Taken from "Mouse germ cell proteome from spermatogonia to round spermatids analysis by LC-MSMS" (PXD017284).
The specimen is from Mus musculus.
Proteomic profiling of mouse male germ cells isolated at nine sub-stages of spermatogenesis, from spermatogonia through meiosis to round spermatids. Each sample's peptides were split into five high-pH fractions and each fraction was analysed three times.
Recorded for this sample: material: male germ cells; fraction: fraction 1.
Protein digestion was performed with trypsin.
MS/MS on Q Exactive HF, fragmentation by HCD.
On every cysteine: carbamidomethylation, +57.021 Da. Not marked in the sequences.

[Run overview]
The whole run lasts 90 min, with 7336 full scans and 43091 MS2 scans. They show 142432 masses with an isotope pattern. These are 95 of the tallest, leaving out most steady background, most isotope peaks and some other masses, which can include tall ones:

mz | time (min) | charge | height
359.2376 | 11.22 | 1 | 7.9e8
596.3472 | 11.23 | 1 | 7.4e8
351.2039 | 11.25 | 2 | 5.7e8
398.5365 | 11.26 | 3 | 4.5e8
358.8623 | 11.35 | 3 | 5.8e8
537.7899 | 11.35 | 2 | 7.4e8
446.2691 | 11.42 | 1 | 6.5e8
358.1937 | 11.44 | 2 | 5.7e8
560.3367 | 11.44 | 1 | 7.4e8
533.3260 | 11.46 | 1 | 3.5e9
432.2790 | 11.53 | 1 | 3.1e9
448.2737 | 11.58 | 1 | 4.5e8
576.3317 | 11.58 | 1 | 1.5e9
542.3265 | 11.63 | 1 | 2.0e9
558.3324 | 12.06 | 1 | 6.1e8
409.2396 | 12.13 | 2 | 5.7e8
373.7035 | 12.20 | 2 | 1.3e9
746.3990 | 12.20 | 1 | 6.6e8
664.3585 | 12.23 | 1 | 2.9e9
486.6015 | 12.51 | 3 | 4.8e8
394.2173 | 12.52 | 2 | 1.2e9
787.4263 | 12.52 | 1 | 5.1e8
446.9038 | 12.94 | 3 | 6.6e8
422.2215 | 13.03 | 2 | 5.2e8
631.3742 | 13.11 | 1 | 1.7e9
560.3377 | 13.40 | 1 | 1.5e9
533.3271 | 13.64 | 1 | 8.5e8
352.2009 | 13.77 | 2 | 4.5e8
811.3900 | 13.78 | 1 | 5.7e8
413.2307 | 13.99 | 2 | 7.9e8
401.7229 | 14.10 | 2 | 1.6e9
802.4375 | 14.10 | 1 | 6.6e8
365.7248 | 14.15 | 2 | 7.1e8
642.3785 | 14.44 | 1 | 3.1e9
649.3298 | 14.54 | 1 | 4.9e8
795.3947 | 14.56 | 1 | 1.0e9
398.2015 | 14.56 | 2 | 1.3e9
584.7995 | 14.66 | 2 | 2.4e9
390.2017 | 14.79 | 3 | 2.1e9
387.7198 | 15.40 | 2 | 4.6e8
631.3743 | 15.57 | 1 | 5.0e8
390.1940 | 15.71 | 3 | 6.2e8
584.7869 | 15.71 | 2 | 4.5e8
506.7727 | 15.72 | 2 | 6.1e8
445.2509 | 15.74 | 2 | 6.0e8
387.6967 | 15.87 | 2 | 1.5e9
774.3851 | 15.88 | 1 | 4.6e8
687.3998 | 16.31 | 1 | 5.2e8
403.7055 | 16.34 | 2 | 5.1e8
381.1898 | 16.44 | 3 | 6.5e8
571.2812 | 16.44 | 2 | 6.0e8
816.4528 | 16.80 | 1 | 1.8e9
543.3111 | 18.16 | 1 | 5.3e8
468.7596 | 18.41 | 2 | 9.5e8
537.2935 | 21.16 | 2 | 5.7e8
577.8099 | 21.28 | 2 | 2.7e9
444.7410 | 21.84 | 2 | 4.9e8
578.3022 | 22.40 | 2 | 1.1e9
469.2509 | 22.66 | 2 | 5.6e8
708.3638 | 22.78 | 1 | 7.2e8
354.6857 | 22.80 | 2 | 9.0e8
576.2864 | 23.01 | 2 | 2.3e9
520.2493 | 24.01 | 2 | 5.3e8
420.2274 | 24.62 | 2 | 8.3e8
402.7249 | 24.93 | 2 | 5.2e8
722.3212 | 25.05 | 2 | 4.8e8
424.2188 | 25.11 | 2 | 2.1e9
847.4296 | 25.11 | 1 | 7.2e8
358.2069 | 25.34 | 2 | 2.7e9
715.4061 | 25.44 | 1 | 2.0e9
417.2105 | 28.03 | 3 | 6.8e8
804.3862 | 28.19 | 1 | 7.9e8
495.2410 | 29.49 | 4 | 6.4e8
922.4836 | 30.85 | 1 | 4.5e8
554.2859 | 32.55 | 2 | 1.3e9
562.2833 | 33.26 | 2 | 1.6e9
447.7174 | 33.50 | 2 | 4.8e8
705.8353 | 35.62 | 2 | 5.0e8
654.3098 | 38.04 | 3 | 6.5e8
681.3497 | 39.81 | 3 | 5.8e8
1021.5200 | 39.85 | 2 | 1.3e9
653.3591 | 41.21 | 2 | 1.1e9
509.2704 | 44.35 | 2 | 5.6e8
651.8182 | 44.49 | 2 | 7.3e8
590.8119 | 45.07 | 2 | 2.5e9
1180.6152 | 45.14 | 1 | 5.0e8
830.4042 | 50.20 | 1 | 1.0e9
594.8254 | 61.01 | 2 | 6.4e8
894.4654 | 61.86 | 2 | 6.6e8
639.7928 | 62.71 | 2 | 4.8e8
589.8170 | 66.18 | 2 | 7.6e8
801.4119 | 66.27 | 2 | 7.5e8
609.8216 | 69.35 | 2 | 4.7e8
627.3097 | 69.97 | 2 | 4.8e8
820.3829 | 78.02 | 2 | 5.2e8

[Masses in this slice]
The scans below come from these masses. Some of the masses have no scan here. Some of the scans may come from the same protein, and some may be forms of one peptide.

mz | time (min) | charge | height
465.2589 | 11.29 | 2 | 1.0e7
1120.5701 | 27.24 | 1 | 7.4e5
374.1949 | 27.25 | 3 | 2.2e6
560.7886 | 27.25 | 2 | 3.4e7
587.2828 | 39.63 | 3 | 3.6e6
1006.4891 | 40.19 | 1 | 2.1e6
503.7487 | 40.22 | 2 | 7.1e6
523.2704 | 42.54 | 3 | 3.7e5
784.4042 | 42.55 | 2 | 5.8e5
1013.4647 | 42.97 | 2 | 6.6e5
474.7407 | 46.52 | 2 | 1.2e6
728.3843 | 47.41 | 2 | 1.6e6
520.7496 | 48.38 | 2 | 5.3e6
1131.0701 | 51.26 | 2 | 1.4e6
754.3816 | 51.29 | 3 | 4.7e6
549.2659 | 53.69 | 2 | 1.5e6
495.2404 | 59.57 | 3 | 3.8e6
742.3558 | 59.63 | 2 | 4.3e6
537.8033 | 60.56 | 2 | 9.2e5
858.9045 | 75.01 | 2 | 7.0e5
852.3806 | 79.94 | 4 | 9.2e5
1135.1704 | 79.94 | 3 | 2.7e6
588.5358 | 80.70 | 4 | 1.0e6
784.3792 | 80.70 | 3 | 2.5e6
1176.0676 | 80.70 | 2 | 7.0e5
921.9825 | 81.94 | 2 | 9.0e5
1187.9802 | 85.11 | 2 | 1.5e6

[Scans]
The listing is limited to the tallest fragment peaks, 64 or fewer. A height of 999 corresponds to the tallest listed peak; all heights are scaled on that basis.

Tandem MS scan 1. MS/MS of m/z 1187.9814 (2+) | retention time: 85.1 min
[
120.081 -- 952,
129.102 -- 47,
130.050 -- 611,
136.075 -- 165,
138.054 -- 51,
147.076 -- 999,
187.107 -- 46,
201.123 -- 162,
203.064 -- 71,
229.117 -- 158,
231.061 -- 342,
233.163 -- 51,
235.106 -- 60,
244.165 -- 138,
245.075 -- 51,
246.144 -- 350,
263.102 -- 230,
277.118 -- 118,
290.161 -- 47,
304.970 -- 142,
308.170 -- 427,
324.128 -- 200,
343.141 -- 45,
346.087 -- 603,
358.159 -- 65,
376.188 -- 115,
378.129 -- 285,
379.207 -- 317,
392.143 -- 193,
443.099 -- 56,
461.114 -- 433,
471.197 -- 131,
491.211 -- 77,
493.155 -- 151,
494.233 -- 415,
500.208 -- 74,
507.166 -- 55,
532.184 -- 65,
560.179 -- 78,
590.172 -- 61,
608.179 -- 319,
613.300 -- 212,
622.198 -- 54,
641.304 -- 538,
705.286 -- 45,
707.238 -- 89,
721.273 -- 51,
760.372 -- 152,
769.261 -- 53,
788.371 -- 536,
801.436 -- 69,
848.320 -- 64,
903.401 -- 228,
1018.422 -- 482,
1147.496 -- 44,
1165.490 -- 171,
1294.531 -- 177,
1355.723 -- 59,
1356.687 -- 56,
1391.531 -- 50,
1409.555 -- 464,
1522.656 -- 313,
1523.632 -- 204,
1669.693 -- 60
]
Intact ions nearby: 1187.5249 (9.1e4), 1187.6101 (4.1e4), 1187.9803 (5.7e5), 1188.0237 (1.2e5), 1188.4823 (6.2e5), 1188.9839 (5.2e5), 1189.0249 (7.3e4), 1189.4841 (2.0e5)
Best match: AVHADFFN[Deamidated]DFEDLFDDDDVQ, 99%
From: COP9 signalosome complex subunit 9 (Cops9, Q3U898)
Matched peaks: {"120.081": "imm. F", "130.050": "y1-NH3+", "147.076": "y1+", "203.064": "int. N[Deamidated]D-CO", "229.117": "y2-NH3+", "231.061": "int. N[Deamidated]D", "235.106": "int. DF-CO", "245.075": "int. ED", "246.144": "y2+", "263.102": "int. DF", "277.118": "int. FE", "290.161": "b3-H2O+", "308.170": "b3+", "324.128": "int. HAD", "346.087": "int. DDD", "358.159": "int. EDL", "376.188": "int. DLF", "378.129": "int. FN[Deamidated]D", "379.207": "b4+", "392.143": "int. DFE", "461.114": "int. DDDD", "471.197": "int. HADF", "491.211": "int. DLFD", "493.155": "int. FDDD", "494.233": "b5+", "507.166": "int. N[Deamidated]DFE", "641.304": "b6+", "705.286": "b12++", "760.372": "a7+", "788.371": "b7+", "903.401": "b8+", "1018.422": "b9+", "1165.490": "b10+", "1294.531": "b11+", "1409.555": "b12+"}

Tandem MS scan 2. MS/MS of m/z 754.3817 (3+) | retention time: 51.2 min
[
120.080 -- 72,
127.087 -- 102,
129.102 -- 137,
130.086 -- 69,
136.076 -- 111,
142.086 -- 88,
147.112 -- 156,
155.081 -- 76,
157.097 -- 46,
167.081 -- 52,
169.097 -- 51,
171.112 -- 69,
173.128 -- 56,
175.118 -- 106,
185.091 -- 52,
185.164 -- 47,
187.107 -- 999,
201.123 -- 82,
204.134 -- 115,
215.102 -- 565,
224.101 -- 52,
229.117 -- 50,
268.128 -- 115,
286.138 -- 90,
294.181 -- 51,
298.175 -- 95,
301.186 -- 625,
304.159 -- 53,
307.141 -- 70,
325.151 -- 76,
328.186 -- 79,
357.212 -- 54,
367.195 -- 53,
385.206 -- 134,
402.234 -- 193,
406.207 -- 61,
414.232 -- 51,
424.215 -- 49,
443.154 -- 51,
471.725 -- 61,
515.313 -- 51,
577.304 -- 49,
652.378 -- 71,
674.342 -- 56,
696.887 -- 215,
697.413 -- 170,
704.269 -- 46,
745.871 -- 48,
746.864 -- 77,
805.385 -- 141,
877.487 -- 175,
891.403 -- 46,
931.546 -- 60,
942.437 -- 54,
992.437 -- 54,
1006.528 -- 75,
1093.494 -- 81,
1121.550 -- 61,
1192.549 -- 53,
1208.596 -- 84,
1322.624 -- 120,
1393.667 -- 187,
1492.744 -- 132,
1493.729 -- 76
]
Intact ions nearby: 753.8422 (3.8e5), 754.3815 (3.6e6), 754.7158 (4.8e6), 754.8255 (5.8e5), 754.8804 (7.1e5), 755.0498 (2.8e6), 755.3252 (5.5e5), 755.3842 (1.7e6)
Best match: DVLGPSTVVANSDEPQHLTPGK, 99%
From: Oxysterol-binding protein-related protein 8 (Osbpl8, B9EJ86)
Matched peaks: {"127.087": "int. GP-CO", "129.102": "y1-H2O+", "130.086": "y1-NH3+", "147.112": "y1+", "155.081": "int. GP", "157.097": "int. PS-CO", "167.081": "int. PS-H2O", "171.112": "int. LG", "173.128": "int. TV-CO", "185.091": "int. PS", "187.107": "a2+", "201.123": "int. TV", "204.134": "y2+", "215.102": "b2+", "268.128": "int. PST-H2O", "286.138": "int. PST", "301.186": "y3+", "328.186": "b3+", "357.212": "a4+", "367.195": "b4-H2O+", "385.206": "b4+", "402.234": "y4+", "515.313": "y5+", "577.304": "int. PQHLT", "652.378": "y6+", "746.864": "y14++", "877.487": "y8+", "1006.528": "y9+", "1121.550": "y10+", "1208.596": "y11+", "1322.624": "y12+", "1393.667": "y13+", "1492.744": "y14+"}

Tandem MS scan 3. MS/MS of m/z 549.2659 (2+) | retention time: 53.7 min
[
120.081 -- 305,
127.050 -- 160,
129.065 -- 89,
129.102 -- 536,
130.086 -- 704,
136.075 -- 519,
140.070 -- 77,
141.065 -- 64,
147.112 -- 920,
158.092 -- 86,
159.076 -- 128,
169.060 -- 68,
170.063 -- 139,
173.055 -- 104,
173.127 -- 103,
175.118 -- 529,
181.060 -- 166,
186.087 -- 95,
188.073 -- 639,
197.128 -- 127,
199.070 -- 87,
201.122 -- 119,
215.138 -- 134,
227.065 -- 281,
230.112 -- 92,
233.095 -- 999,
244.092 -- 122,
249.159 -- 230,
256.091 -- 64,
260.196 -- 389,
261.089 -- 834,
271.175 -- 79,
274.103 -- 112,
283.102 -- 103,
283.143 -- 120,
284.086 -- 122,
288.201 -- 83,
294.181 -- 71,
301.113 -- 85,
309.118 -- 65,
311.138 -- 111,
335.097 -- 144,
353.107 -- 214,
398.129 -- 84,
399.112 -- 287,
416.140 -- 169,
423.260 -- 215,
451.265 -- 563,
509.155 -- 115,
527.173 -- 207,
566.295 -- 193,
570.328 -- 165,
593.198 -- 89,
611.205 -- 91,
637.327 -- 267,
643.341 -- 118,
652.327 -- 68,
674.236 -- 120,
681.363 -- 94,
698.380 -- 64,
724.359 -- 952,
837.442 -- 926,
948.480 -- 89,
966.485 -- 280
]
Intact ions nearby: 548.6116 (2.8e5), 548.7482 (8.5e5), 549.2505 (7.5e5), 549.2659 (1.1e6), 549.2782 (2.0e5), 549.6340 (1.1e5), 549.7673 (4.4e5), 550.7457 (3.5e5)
Best match: MELSADYLR, 99%
From: BolA-like protein 2 (Bola2, Q8BGS2)
Matched peaks: {"136.075": "imm. Y", "141.065": "int. SA-H2O", "158.092": "y1-NH3+", "159.076": "int. SA", "173.127": "int. LS-CO", "175.118": "y1+", "201.122": "int. LS", "233.095": "a2+", "256.091": "int. SAD-H2O", "261.089": "b2+", "271.175": "y2-NH3+", "274.103": "int. SAD", "288.201": "y2+", "451.265": "y3+", "566.295": "y4+", "637.327": "y5+", "724.359": "y6+", "837.442": "y7+", "948.480": "y8-H2O+", "966.485": "y8+"}

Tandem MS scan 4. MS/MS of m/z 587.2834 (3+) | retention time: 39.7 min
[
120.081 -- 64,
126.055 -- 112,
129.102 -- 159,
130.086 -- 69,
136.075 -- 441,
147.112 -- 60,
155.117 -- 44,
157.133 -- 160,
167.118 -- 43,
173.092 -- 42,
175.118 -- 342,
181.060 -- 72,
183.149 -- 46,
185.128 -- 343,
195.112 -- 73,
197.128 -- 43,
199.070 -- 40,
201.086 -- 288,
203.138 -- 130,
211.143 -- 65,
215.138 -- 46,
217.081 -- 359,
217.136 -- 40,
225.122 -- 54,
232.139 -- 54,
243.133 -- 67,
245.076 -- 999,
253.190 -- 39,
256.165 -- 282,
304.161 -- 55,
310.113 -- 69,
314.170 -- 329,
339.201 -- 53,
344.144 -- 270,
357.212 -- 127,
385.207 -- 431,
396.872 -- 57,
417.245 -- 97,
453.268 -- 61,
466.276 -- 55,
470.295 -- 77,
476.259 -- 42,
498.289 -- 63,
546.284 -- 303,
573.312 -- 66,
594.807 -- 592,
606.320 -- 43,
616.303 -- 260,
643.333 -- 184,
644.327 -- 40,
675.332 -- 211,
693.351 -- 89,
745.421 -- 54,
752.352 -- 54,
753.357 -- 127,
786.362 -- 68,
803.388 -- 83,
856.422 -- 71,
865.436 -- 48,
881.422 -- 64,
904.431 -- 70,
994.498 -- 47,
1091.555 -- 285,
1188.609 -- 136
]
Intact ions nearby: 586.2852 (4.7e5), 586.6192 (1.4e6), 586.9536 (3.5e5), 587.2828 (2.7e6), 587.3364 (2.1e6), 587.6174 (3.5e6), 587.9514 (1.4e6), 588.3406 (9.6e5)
Best match: DEVMPPPLQHPQTDR, 99%
From: Striatin-interacting protein 1 (Strip1, Q8C079)
Matched peaks: {"167.118": "int. PP-CO", "175.118": "y1+", "183.149": "int. PL-CO", "195.112": "int. PP", "211.143": "int. PL", "217.081": "a2+", "245.076": "b2+", "339.201": "int. PLQ", "344.144": "b3+", "476.259": "int. PLQH", "546.284": "y9++", "573.312": "int. PPLQH", "594.807": "y10++", "616.303": "y5+", "643.333": "y11++", "753.357": "y6+", "881.422": "y7+", "994.498": "y8+", "1091.555": "y9+", "1188.609": "y10+"}

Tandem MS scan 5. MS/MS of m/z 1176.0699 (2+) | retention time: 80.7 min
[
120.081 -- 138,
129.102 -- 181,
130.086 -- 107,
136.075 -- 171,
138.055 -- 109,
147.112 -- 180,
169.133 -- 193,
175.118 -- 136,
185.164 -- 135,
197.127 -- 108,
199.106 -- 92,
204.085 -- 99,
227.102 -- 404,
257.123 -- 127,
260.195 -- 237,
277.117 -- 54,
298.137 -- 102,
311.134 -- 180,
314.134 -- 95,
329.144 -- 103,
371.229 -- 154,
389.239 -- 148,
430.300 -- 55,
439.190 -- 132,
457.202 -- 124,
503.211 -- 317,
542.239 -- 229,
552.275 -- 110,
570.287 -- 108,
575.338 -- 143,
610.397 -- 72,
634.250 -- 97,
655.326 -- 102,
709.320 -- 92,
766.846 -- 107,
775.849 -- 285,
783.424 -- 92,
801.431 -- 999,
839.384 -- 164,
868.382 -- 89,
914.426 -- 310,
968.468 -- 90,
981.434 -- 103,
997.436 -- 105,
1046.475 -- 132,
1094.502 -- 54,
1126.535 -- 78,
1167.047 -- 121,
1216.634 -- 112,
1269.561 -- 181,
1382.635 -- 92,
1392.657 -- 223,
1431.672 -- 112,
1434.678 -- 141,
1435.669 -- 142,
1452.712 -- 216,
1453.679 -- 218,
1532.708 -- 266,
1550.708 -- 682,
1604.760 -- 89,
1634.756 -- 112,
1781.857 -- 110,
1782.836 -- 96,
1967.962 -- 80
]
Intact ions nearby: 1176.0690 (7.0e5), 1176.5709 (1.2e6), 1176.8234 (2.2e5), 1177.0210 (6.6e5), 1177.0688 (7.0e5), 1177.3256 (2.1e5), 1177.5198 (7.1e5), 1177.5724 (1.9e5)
Best match: EAQQLFLEPEVLDPESVELK and a potassium ion in place of a proton (+37.956 Da), position not fixed by the fragments, 90%
From: a variant or close relative of Flap endonuclease 1 (Fen1, P39749)
Matched peaks: {"120.081": "imm. F", "129.102": "y1-H2O+", "130.086": "y1-NH3+", "147.112": "y1+", "199.106": "int. PE-CO", "227.102": "int. PE", "257.123": "int. QQ", "260.195": "y2+", "311.134": "b3-H2O+", "314.134": "int. PES", "329.144": "b3+", "371.229": "y3-H2O+", "389.239": "y3+", "439.190": "b4-H2O+", "457.202": "b4+", "552.275": "b5-H2O+", "570.287": "b5+", "575.338": "y5+", "655.326": "int. PESVEL", "783.424": "y7-H2O+", "801.431": "y7+", "997.436": "b8+", "1532.708": "b13-H2O+", "1550.708": "b13+", "1781.857": "y15+"}

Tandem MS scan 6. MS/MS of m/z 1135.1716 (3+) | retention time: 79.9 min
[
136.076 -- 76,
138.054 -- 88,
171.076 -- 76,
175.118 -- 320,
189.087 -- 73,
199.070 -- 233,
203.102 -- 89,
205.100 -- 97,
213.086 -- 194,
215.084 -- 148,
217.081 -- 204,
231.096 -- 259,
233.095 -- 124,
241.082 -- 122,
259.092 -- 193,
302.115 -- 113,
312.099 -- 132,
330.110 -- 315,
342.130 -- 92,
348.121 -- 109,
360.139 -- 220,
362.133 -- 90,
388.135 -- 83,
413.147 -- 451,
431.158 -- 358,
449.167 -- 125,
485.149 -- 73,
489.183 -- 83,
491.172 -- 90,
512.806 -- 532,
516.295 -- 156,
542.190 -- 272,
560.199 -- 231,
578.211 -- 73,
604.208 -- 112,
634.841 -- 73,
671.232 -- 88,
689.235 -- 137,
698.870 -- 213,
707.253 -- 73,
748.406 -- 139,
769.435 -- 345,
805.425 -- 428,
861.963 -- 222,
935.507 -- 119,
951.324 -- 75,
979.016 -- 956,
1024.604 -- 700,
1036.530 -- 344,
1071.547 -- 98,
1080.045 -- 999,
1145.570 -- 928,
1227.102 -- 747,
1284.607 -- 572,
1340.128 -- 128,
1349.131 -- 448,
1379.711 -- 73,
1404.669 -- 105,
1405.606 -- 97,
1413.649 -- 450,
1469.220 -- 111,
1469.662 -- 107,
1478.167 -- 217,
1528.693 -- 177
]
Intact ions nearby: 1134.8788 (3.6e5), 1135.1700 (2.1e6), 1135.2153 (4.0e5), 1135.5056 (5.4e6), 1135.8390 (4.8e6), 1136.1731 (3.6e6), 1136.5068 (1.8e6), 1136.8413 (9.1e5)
Best match: ESMTEEEDYMSDSFINVQEDVRPGVPMLR, 99%
From: G patch domain-containing protein 11 (Gpatch11, A0A0R4J215)
Matched peaks: {"136.076": "imm. Y", "175.118": "y1+", "189.087": "a2+", "199.070": "b2-H2O+", "203.102": "int. TE-CO", "205.100": "int. MT-CO", "213.086": "int. TE-H2O", "215.084": "int. MT-H2O", "217.081": "b2+", "231.096": "int. TE", "233.095": "int. MT", "241.082": "int. EE-H2O", "259.092": "int. EE", "330.110": "b3-H2O+", "342.130": "int. TEE-H2O", "348.121": "b3+", "360.139": "int. TEE", "388.135": "int. EEE", "431.158": "b4-H2O+", "449.167": "b4+", "489.183": "int. TEEE", "512.806": "y9++", "516.295": "y4+", "560.199": "b5-H2O+", "578.211": "b5+", "634.841": "y11++", "698.870": "y12++", "707.253": "b6+", "748.406": "y13++", "769.435": "y7+", "805.425": "y14++", "861.963": "y15++", "935.507": "y16++", "951.324": "b8+", "979.016": "y17++", "1024.604": "y9+", "1036.530": "y18++", "1080.045": "y19++", "1145.570": "y20++", "1227.102": "y21++", "1284.607": "y22++", "1340.128": "y23-H2O++", "1349.131": "y23++", "1379.711": "y12-NH3+", "1413.649": "y24++", "1469.662": "y25-NH3++", "1478.167": "y25++", "1528.693": "y26++"}

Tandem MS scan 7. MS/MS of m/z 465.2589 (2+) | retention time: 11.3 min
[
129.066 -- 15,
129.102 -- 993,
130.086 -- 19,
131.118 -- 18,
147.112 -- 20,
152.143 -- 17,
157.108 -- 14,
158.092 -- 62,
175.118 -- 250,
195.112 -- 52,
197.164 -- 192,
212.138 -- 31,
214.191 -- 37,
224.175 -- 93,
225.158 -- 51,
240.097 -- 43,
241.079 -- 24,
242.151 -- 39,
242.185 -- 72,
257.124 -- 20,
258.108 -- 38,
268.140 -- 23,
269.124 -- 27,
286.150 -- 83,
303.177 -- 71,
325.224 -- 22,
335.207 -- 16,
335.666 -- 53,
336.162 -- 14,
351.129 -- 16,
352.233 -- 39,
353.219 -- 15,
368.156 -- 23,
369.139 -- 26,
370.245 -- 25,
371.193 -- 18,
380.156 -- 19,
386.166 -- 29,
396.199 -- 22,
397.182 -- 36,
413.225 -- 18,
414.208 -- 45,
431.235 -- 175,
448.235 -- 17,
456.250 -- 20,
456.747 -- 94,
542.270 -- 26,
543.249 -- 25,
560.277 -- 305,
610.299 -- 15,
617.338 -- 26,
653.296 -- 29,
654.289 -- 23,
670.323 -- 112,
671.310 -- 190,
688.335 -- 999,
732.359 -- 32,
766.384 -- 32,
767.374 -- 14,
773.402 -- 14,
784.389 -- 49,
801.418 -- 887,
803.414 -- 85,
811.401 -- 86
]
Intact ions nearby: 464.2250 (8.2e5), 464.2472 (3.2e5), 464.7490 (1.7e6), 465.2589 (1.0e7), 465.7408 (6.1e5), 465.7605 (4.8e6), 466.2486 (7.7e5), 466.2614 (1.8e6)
Best match: KLQEQQR, 99%
From: Nucleobindin-1 (Nucb1, Q02819)
Matched peaks: {"157.108": "y1-H2O+", "158.092": "y1-NH3+", "175.118": "y1+", "214.191": "a2+", "224.175": "b2-H2O+", "225.158": "b2-NH3+", "240.097": "int. QE-H2O", "242.151": "int. LQ", "242.185": "b2+", "257.124": "int. QQ", "258.108": "int. QE", "286.150": "y2-NH3+", "303.177": "y2+", "335.666": "y5-H2O++", "336.162": "y5-NH3++", "352.233": "b3-H2O+", "353.219": "b3-NH3+", "368.156": "int. QEQ-H2O", "370.245": "b3+", "371.193": "int. LQE", "386.166": "int. QEQ", "413.225": "y3-H2O+", "414.208": "y3-NH3+", "431.235": "y3+", "456.747": "p-NH3++", "542.270": "y4-H2O+", "543.249": "y4-NH3+", "560.277": "y4+", "670.323": "y5-H2O+", "671.310": "y5-NH3+", "688.335": "y5+", "784.389": "y6-NH3+", "801.418": "y6+"}

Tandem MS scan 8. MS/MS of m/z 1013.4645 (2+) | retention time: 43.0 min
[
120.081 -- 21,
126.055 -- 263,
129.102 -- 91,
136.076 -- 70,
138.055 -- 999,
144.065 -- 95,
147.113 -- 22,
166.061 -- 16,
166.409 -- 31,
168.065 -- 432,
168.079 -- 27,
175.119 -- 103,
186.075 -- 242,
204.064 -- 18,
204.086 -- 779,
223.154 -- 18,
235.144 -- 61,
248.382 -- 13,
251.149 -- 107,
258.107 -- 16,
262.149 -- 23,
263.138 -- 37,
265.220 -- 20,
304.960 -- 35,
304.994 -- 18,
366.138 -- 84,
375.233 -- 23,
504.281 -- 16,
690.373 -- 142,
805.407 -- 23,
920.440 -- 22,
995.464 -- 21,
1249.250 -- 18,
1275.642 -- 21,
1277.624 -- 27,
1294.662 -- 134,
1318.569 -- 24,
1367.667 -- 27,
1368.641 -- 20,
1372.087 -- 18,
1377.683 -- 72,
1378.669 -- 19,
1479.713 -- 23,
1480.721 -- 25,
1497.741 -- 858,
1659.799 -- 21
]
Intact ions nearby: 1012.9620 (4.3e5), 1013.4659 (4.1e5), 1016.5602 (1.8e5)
Best match: VYIN[Glycan:HexNAc2Hex2]DSVELSR selected as M+1, 90%
From: Cathepsin F (Ctsf, Q9R013)
Matched peaks: {"136.076": "imm. Y", "138.055": "oxonium HexNAc fragment", "144.065": "oxonium HexNAc fragment", "168.065": "oxonium HexNAc-2H2O", "175.119": "y1+", "186.075": "oxonium HexNAc-H2O", "204.086": "oxonium HexNAc", "235.144": "a2+", "262.149": "y2+", "263.138": "b2+", "366.138": "oxonium HexHexNAc", "375.233": "y3+", "504.281": "y4+", "690.373": "y6+", "805.407": "y7+", "920.440": "b8+", "1294.662": "Y0+", "1497.741": "Y1+"}

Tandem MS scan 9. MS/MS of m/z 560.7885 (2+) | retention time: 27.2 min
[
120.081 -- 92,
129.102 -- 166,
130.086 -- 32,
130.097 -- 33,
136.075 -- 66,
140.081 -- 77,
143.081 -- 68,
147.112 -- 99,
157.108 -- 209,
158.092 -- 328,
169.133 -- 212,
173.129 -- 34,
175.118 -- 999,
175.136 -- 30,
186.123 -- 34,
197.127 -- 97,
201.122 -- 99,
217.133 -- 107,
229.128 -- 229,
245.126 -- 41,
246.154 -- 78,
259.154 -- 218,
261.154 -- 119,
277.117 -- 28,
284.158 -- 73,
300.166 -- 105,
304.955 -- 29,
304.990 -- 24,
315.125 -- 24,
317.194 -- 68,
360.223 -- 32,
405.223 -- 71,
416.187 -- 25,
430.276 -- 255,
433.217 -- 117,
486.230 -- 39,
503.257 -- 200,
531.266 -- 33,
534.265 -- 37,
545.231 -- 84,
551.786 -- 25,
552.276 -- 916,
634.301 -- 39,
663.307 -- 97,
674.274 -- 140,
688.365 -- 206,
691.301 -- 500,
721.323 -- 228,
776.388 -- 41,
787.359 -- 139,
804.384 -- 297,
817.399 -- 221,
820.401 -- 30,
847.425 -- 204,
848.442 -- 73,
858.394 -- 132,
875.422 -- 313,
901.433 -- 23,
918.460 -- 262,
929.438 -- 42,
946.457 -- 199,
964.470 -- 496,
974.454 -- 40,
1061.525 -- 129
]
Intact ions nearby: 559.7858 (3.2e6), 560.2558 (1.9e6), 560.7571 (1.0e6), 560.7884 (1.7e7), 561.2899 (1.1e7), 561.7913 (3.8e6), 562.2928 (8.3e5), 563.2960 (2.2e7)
Best match: RFEEELAAR, 99%
From: Nucleobindin-1 (Nucb1, Q02819)
Matched peaks: {"120.081": "imm. F", "143.081": "int. AA", "157.108": "y1-H2O+", "158.092": "y1-NH3+", "175.118": "y1+", "229.128": "y2-NH3+", "246.154": "y2+", "277.117": "int. FE", "300.166": "y3-NH3+", "317.194": "y3+", "405.223": "a3+", "416.187": "b3-NH3+", "430.276": "y4+", "433.217": "b3+", "545.231": "b4-NH3+", "551.786": "p-H2O++", "552.276": "p-NH3++", "663.307": "a5+", "674.274": "b5-NH3+", "688.365": "y6+", "691.301": "b5+", "776.388": "a6+", "787.359": "b6-NH3+", "804.384": "b6+", "817.399": "y7+", "847.425": "a7+", "858.394": "b7-NH3+", "875.422": "b7+", "918.460": "a8+", "929.438": "b8-NH3+", "946.457": "b8+", "964.470": "y8+"}

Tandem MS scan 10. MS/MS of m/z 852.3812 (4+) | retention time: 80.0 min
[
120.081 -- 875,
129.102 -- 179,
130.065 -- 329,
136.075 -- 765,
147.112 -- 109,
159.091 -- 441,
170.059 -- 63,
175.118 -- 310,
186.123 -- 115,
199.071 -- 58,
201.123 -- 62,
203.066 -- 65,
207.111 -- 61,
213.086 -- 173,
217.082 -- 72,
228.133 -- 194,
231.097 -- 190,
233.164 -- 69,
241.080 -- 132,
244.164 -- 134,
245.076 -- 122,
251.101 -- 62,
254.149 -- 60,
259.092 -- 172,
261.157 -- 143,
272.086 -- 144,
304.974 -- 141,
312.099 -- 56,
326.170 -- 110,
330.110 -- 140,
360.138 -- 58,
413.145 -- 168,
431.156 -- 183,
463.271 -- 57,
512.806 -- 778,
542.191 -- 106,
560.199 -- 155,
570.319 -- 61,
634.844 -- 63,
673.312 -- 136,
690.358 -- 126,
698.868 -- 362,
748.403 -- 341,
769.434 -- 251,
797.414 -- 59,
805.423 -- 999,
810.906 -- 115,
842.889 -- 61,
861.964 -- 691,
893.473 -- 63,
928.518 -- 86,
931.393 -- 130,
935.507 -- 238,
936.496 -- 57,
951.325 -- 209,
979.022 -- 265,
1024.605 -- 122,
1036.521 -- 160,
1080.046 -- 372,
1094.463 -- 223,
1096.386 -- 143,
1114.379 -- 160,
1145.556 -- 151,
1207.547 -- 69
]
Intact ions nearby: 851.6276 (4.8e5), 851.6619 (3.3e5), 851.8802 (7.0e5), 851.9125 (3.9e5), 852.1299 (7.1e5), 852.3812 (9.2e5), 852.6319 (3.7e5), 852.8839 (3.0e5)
Best match: ESMTEEEDYMSDSFINVQEDVRPGVPMLR selected as M+3, 99%
From: G patch domain-containing protein 11 (Gpatch11, A0A0R4J215)
Matched peaks: {"120.081": "imm. F", "136.075": "imm. Y", "175.118": "y1+", "199.071": "b2-H2O+", "203.066": "int. SD", "213.086": "int. TE-H2O", "217.082": "b2+", "228.133": "int. IN", "231.097": "int. TE", "233.164": "int. FI-CO", "241.080": "int. EE-H2O", "245.076": "int. ED", "254.149": "int. PGV", "259.092": "int. EE", "261.157": "int. FI", "330.110": "b3-H2O+", "360.138": "int. TEE", "431.156": "b4-H2O+", "463.271": "y8++", "512.806": "y9++", "560.199": "b5-H2O+", "570.319": "y10++", "634.844": "y11++", "690.358": "y12-NH3++", "698.868": "y12++", "748.403": "y13++", "769.434": "y7+", "805.423": "y14++", "861.964": "y15++", "935.507": "y16++", "951.325": "b8+", "979.022": "y17++", "1024.605": "y9+", "1036.521": "y18++", "1080.046": "y19++", "1096.386": "b9-H2O+", "1114.379": "b9+", "1145.556": "y20++"}

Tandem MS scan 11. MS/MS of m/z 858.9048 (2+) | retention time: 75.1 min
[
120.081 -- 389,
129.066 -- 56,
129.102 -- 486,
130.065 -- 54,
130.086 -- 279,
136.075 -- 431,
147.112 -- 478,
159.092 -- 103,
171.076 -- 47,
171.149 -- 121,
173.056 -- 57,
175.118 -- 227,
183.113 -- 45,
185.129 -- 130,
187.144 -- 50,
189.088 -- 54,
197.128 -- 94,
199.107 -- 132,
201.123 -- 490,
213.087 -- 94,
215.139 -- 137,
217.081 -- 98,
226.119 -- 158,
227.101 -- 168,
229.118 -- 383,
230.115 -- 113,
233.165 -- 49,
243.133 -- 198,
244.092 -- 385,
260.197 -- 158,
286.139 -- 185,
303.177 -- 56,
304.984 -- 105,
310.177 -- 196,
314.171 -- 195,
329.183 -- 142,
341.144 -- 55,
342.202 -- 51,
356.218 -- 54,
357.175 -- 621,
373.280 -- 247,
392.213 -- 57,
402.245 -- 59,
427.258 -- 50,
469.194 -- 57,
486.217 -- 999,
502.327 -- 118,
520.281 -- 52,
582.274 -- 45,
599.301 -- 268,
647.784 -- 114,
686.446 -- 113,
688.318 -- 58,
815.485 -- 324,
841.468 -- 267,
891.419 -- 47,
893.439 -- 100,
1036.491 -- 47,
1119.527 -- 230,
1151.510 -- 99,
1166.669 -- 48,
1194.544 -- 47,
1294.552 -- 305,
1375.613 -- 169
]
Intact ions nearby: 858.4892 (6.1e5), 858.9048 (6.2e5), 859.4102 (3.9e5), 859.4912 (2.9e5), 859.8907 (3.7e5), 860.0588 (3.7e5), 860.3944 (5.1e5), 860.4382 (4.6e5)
Best match: DLISHDELFSDIYK and a sodium ion in place of a proton (+21.982 Da), position not fixed by the fragments, 90%
From: Translationally-controlled tumor protein (Tpt1, P63028)
Matched peaks: {"120.081": "imm. F", "129.102": "y1-H2O+", "130.086": "y1-NH3+", "136.075": "imm. Y", "147.112": "y1+", "201.123": "a2+", "229.118": "b2+", "310.177": "y2+", "342.202": "b3+", "647.784": "b11++", "688.318": "y11++", "1036.491": "y8+", "1151.510": "y9+", "1294.552": "b11+", "1375.613": "y11+"}

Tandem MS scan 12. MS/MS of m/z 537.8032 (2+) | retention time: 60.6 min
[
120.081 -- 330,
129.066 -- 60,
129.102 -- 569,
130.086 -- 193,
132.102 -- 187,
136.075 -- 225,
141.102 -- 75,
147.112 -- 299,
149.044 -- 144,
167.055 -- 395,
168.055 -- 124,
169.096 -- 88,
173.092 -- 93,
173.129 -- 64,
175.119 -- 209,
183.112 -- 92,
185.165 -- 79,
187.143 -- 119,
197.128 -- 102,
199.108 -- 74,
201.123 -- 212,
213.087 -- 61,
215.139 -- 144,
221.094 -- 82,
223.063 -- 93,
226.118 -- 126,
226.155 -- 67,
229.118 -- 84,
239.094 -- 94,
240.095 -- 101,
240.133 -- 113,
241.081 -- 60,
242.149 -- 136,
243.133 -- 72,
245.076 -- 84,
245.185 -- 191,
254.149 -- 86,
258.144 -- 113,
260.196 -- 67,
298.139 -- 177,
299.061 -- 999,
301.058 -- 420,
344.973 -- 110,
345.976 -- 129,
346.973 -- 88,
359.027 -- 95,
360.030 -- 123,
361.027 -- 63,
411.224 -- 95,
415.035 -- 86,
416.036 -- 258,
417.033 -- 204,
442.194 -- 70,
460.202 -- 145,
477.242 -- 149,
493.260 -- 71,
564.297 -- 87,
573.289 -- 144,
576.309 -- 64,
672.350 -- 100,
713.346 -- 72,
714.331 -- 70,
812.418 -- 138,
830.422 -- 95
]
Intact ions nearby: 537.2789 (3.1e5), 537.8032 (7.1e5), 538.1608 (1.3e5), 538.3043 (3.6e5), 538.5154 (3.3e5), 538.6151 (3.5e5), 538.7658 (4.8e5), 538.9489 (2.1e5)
Best match: SDKEIVGTLL, 85%
From: U6 snRNA-associated Sm-like protein LSm5 (Lsm5, P62322)
Matched peaks: {"132.102": "y1+", "245.185": "y2+", "442.194": "b4-H2O+", "460.202": "b4+", "573.289": "b5+", "672.350": "b6+", "812.418": "b8-H2O+", "830.422": "b8+"}

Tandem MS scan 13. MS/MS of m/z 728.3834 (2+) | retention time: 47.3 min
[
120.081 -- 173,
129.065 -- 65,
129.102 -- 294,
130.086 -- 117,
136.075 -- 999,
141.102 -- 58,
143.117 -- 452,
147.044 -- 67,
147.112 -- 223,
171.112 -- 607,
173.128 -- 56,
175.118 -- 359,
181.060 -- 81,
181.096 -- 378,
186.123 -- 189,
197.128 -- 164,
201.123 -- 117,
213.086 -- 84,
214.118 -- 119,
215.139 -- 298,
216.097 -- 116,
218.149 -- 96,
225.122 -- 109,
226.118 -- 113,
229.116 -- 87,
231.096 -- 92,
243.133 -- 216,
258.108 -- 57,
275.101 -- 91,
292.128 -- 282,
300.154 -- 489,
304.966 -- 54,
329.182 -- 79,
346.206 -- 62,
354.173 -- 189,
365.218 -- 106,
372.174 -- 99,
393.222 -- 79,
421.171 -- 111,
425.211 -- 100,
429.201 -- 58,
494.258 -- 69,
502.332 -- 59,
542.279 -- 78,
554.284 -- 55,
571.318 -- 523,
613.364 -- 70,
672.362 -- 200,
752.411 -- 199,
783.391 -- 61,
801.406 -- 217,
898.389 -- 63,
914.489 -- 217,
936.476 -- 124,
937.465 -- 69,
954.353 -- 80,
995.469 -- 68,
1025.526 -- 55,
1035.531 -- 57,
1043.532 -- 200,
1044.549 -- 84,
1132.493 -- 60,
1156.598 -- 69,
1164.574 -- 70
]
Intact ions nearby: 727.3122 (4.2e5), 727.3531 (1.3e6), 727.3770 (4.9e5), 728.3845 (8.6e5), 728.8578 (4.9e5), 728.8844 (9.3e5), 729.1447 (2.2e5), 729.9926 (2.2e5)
Best match: AVEIEIETPQQAK, 99%
From: DNA repair protein complementing XP-C cells homolog (Xpc, P51612)
Matched peaks: {"129.102": "y1-H2O+", "130.086": "y1-NH3+", "143.117": "a2+", "147.112": "y1+", "171.112": "b2+", "201.123": "y2-NH3+", "218.149": "y2+", "300.154": "b3+", "329.182": "y3-NH3+", "346.206": "y3+", "354.173": "int. PQQ", "372.174": "int. EIE", "425.211": "int. PQQA", "542.279": "b5+", "571.318": "y5+", "672.362": "y6+", "783.391": "y7-H2O+", "801.406": "y7+", "914.489": "y8+", "1025.526": "y9-H2O+", "1043.532": "y9+"}
Another precursor seems to contribute: YQEVTNNLEFAK/2 at m/z 728.36, with b2+ 292.128, y3+ 365.218, b3+ 421.171, y4+ 494.258, y8+ 936.476

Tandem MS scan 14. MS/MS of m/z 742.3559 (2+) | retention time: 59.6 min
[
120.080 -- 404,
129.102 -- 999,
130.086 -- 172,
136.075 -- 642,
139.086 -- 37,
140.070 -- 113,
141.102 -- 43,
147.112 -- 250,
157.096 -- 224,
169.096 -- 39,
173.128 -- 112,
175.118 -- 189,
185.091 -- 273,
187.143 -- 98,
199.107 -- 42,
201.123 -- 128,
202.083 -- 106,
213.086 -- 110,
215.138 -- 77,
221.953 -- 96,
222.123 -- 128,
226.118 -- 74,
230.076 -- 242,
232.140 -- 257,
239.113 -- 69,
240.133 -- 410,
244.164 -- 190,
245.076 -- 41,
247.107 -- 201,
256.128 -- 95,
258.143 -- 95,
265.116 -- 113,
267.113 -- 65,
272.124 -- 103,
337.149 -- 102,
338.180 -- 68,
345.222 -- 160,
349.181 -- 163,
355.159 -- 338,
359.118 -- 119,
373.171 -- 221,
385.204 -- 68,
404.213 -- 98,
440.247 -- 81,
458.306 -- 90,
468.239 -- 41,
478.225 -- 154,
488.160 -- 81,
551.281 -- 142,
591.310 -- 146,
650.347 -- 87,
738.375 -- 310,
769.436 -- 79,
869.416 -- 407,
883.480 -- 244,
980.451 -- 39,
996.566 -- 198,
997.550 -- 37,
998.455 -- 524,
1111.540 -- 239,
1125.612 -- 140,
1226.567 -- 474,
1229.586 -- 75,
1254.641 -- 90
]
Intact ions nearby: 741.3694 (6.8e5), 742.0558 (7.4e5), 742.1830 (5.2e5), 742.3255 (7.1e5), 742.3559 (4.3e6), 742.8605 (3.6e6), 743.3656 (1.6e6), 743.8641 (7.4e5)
Best match: EKDIEMFLESSR, 99%
From: Striatin-interacting protein 1 (Strip1, Q8C079)
Matched peaks: {"120.080": "imm. F", "175.118": "y1+", "240.133": "b2-H2O+", "258.143": "b2+", "349.181": "y3+", "355.159": "b3-H2O+", "373.171": "b3+", "468.239": "b4-H2O+", "478.225": "y4+", "591.310": "y5+", "738.375": "y6+", "869.416": "y7+", "980.451": "y8-H2O+", "998.455": "y8+", "1111.540": "y9+", "1226.567": "y10+"}

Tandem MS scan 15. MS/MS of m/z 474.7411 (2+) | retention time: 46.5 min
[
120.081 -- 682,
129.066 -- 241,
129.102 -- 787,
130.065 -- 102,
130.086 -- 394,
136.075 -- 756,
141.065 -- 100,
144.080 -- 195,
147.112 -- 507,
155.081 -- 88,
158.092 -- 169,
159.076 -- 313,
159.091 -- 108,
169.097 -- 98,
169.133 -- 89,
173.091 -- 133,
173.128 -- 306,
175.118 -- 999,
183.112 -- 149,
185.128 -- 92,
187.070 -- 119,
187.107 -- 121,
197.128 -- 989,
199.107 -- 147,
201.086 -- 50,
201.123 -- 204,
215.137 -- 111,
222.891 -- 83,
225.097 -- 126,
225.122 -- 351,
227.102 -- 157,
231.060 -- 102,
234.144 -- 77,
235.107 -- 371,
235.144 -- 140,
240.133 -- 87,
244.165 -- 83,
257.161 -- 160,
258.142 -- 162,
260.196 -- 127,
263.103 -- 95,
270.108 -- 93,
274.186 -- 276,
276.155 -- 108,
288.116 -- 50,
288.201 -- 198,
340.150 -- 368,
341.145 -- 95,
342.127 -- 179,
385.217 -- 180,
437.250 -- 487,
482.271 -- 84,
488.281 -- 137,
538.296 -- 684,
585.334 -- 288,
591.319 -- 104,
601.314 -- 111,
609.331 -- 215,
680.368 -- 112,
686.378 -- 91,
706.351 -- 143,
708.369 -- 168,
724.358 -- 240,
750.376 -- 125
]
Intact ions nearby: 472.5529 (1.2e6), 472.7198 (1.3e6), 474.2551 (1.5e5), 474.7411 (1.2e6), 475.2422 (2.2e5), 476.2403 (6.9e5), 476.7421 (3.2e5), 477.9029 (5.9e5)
Best match: [Gln->pyro-Glu]-QIDATYVR, 99%
From: Protein phosphatase 1 regulatory subunit 7 (Ppp1r7, Q3UM45)
Matched peaks: {"136.075": "imm. Y", "155.081": "int. AT-H2O", "158.092": "y1-NH3+", "159.076": "int. DA-CO", "173.091": "int. AT", "175.118": "y1+", "187.070": "int. DA", "197.128": "a2+", "225.122": "b2+", "257.161": "y2-NH3+", "270.108": "int. DAT-H2O", "274.186": "y2+", "288.116": "int. DAT", "340.150": "b3+", "437.250": "y3+", "538.296": "y4+", "591.319": "y5-H2O+", "609.331": "y5+", "706.351": "y6-H2O+", "724.358": "y6+"}

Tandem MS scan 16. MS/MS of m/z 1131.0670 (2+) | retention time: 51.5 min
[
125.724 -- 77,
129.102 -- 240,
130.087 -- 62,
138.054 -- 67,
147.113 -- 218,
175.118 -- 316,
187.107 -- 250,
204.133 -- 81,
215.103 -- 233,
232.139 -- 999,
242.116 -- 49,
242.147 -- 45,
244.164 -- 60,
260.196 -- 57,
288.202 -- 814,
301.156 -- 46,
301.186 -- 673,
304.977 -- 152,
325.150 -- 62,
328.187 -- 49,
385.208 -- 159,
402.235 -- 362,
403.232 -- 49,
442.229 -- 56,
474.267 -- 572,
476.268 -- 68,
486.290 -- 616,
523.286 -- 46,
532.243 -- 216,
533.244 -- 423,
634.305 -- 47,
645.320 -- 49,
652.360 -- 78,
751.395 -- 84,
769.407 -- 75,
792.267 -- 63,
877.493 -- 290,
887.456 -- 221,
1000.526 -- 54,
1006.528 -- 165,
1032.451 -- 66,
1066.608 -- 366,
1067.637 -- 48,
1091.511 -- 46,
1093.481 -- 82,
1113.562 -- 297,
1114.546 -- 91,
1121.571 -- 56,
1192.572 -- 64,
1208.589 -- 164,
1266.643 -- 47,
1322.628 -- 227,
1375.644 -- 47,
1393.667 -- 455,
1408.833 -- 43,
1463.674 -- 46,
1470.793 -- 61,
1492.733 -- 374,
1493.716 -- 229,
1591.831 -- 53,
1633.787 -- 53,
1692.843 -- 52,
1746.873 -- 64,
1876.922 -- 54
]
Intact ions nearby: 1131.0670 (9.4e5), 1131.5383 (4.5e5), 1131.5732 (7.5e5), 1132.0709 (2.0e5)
The same neutral mass as scan 2, in a different charge state and at about the same time. Recurring here: scan 2's y4+, y8+, y9+, y10+, y11+, y12+, y13+ and y14+.
Best match: DVLGPSTVVANSDEPQHLTPGK, 99%
From: Oxysterol-binding protein-related protein 8 (Osbpl8, B9EJ86)
Matched peaks: {"129.102": "y1-H2O+", "130.087": "y1-NH3+", "147.113": "y1+", "187.107": "a2+", "204.133": "y2+", "215.103": "b2+", "301.186": "y3+", "328.187": "b3+", "385.208": "b4+", "402.235": "y4+", "751.395": "b8-H2O+", "769.407": "b8+", "877.493": "y8+", "1006.528": "y9+", "1121.571": "y10+", "1208.589": "y11+", "1322.628": "y12+", "1375.644": "y13-H2O+", "1393.667": "y13+", "1492.733": "y14+", "1692.843": "y16+", "1876.922": "y18+"}

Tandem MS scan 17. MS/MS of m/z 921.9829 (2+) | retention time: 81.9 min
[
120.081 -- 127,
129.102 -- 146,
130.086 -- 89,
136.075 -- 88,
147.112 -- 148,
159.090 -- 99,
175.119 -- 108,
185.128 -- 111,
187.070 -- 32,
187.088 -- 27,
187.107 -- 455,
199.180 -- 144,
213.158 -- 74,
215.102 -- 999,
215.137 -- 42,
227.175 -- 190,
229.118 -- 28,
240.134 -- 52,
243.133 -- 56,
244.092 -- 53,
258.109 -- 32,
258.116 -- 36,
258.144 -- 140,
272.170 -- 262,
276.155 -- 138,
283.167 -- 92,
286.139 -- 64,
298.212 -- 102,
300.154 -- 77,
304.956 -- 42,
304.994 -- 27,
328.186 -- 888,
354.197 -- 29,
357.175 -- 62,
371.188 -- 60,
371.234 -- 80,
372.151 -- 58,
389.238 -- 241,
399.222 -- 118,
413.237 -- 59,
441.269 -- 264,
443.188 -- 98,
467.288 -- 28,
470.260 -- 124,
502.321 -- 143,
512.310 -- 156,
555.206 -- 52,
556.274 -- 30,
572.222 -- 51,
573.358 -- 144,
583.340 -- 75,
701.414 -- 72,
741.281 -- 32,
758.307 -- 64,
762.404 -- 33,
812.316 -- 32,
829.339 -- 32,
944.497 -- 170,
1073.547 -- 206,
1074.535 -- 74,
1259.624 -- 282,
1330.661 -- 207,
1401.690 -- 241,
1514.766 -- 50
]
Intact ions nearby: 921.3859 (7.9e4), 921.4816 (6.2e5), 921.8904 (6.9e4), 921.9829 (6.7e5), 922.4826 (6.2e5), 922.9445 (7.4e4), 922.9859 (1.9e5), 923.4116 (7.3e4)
Best match: DVLLAAWENEQAIIEK selected as M+1, 99%
From: DNA repair protein complementing XP-C cells homolog (Xpc, P51612)
Matched peaks: {"129.102": "y1-H2O+", "130.086": "y1-NH3+", "147.112": "y1+", "159.090": "imm. W", "185.128": "int. LA", "187.107": "a2+", "199.180": "int. LL-CO", "213.158": "int. VL", "215.102": "b2+", "215.137": "int. IE-CO", "227.175": "int. LL", "243.133": "int. IE", "244.092": "int. EN", "258.109": "int. EQ", "258.144": "y2-H2O+", "276.155": "y2+", "298.212": "int. LLA", "328.186": "b3+", "372.151": "int. NEQ", "389.238": "y3+", "441.269": "b4+", "443.188": "int. NEQA", "502.321": "y4+", "512.310": "b5+", "573.358": "y5+", "583.340": "b6+", "701.414": "y6+", "944.497": "y8+", "1073.547": "y9+", "1259.624": "y10+", "1330.661": "y11+", "1401.690": "y12+", "1514.766": "y13+"}

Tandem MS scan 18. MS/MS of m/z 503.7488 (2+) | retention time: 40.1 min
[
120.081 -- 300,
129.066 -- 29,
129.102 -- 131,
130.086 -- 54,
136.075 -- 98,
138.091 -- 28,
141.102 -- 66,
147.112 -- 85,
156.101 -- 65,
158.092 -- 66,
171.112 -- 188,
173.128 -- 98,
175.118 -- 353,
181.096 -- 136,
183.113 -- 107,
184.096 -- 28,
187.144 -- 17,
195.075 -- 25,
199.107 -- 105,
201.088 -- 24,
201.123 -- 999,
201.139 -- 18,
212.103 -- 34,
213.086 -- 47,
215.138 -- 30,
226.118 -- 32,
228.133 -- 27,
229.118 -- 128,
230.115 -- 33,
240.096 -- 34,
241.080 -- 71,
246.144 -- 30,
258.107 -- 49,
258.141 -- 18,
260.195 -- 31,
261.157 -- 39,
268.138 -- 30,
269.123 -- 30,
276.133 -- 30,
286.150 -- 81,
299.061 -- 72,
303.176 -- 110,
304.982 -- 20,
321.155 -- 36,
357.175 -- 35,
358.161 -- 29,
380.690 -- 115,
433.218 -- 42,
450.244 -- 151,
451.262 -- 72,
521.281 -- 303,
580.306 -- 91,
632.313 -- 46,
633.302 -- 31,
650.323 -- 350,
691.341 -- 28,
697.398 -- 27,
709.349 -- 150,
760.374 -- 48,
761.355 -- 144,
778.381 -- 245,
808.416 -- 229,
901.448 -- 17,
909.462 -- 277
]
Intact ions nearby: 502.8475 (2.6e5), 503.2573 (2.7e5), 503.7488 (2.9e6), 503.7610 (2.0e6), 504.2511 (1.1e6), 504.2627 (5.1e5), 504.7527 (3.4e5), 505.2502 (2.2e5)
Best match: DLQEAFQR, 99%
From: Charged multivesicular body protein 7 (Chmp7, Q8R1T1)
Matched peaks: {"120.081": "imm. F", "158.092": "y1-NH3+", "175.118": "y1+", "201.088": "int. EA", "201.123": "a2+", "229.118": "b2+", "230.115": "int. QE-CO", "240.096": "int. QE-H2O", "258.107": "int. QE", "276.133": "int. FQ", "286.150": "y2-NH3+", "303.176": "y2+", "357.175": "b3+", "380.690": "y6-H2O++", "433.218": "y3-NH3+", "450.244": "y3+", "521.281": "y4+", "632.313": "y5-H2O+", "633.302": "y5-NH3+", "650.323": "y5+", "760.374": "y6-H2O+", "761.355": "y6-NH3+", "778.381": "y6+"}
Another precursor seems to contribute: PTVEELYR/2 at m/z 503.76, with b2+ 199.107, y3+ 451.262, y4+ 580.306, y5+ 709.349, y6+ 808.416, y7+ 909.462

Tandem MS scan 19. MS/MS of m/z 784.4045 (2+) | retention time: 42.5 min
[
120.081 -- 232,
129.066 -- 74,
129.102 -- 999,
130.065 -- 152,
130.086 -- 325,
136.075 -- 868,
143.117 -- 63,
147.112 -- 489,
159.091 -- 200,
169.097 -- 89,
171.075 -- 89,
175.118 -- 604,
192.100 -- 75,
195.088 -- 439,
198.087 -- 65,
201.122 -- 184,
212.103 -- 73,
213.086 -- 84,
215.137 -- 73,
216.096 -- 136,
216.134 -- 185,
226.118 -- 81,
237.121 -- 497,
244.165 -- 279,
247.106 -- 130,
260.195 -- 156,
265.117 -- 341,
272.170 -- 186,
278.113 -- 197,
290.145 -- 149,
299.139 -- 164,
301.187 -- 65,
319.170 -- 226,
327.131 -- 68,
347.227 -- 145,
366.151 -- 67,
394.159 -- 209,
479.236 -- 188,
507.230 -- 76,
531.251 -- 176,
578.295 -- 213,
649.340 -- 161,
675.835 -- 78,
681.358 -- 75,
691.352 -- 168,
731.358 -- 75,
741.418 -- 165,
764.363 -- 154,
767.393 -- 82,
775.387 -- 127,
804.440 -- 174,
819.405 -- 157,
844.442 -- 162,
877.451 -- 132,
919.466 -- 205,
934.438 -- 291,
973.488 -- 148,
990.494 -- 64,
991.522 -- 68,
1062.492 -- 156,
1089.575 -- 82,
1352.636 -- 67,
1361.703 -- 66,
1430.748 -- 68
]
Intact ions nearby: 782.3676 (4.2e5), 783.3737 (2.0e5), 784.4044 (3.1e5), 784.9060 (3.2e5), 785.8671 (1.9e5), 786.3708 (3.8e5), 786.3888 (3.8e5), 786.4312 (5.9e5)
Best match: HGGGGIVAN[Deamidated]LSEQSLK, 99%
From: Protein phosphatase 1 regulatory subunit 7 (Ppp1r7, Q3UM45)
Matched peaks: {"129.102": "y1-H2O+", "130.086": "y1-NH3+", "147.112": "y1+", "195.088": "b2+", "260.195": "y2+", "347.227": "y3+", "366.151": "b5+", "479.236": "b6+", "578.295": "b7+", "649.340": "b8+", "691.352": "y6+", "764.363": "b9+", "775.387": "p-H2O++", "804.440": "y7+", "877.451": "b10+", "919.466": "y8+", "973.488": "y9-NH3+", "990.494": "y9+", "1089.575": "y10+", "1430.748": "y15+"}

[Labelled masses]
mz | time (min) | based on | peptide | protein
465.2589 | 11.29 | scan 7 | KLQEQQR | Nucb1
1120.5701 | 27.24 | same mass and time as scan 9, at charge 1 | RFEEELAAR | Nucb1
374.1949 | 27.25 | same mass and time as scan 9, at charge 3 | RFEEELAAR | Nucb1
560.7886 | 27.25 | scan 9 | RFEEELAAR | Nucb1
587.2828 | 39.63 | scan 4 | DEVMPPPLQHPQTDR | Strip1
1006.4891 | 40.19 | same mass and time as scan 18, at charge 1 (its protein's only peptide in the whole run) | DLQEAFQR | Chmp7 (rests on one peptide)
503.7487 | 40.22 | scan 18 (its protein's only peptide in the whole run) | DLQEAFQR | Chmp7 (rests on one peptide)
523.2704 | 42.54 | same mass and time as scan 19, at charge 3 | HGGGGIVAN[Deamidated]LSEQSLK | Ppp1r7
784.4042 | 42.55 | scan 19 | HGGGGIVAN[Deamidated]LSEQSLK | Ppp1r7
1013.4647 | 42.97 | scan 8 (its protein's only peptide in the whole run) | VYIN[Glycan:HexNAc2Hex2]DSVELSR selected as M+1 | Ctsf (rests on one peptide)
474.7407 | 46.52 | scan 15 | [Gln->pyro-Glu]-QIDATYVR | Ppp1r7
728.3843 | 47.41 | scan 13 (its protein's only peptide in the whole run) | AVEIEIETPQQAK | Xpc (rests on one peptide)
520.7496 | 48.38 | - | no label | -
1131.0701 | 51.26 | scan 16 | DVLGPSTVVANSDEPQHLTPGK | Osbpl8
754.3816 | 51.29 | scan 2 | DVLGPSTVVANSDEPQHLTPGK | Osbpl8
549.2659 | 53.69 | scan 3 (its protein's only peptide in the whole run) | MELSADYLR | Bola2 (rests on one peptide)
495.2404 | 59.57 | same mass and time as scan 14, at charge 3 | EKDIEMFLESSR | Strip1
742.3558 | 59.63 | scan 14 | EKDIEMFLESSR | Strip1
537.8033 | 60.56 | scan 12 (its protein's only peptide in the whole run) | SDKEIVGTLL | Lsm5 (rests on one peptide)
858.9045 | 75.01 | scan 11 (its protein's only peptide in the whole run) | DLISHDELFSDIYK and a sodium ion in place of a proton (+21.982 Da), position not fixed by the fragments | Tpt1 (rests on one peptide)
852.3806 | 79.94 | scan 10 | ESMTEEEDYMSDSFINVQEDVRPGVPMLR selected as M+3 | Gpatch11
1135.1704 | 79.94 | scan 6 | ESMTEEEDYMSDSFINVQEDVRPGVPMLR | Gpatch11
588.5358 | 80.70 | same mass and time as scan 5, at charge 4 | EAQQLFLEPEVLDPESVELK + a potassium ion in place of a proton (+37.956 Da) (site open) | a variant or close relative of Fen1
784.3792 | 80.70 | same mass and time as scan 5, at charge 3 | EAQQLFLEPEVLDPESVELK plus a potassium ion in place of a proton (+37.956 Da), site not determined | a variant or close relative of Fen1
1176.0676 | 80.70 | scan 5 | EAQQLFLEPEVLDPESVELK with a potassium ion in place of a proton (+37.956 Da) (unlocalised) | a variant or close relative of Fen1
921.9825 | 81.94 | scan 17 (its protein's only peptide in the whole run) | DVLLAAWENEQAIIEK selected as M+1 | Xpc (rests on one peptide)
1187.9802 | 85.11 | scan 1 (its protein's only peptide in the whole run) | AVHADFFN[Deamidated]DFEDLFDDDDVQ | Cops9 (rests on one peptide)

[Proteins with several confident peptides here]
- Scans 4 and 14: 2 peptides of Striatin-interacting protein 1 (Strip1, Q8C079). These scans cover residues 401-415 and 430-441 of its 837 residues.
- Scans 7 and 9: 2 peptides of Nucleobindin-1 (Nucb1, Q02819). These scans cover residues 204-210 and 348-356 of its 459 residues.
- Scans 13 and 17: 2 peptides of DNA repair protein complementing XP-C cells homolog (Xpc, P51612). These scans cover residues 158-170 and 812-827 of its 930 residues.
- Scans 15 and 19: 2 peptides of Protein phosphatase 1 regulatory subunit 7 (Ppp1r7, Q3UM45). These scans cover residues 35-50 and 353-360 of its 361 residues.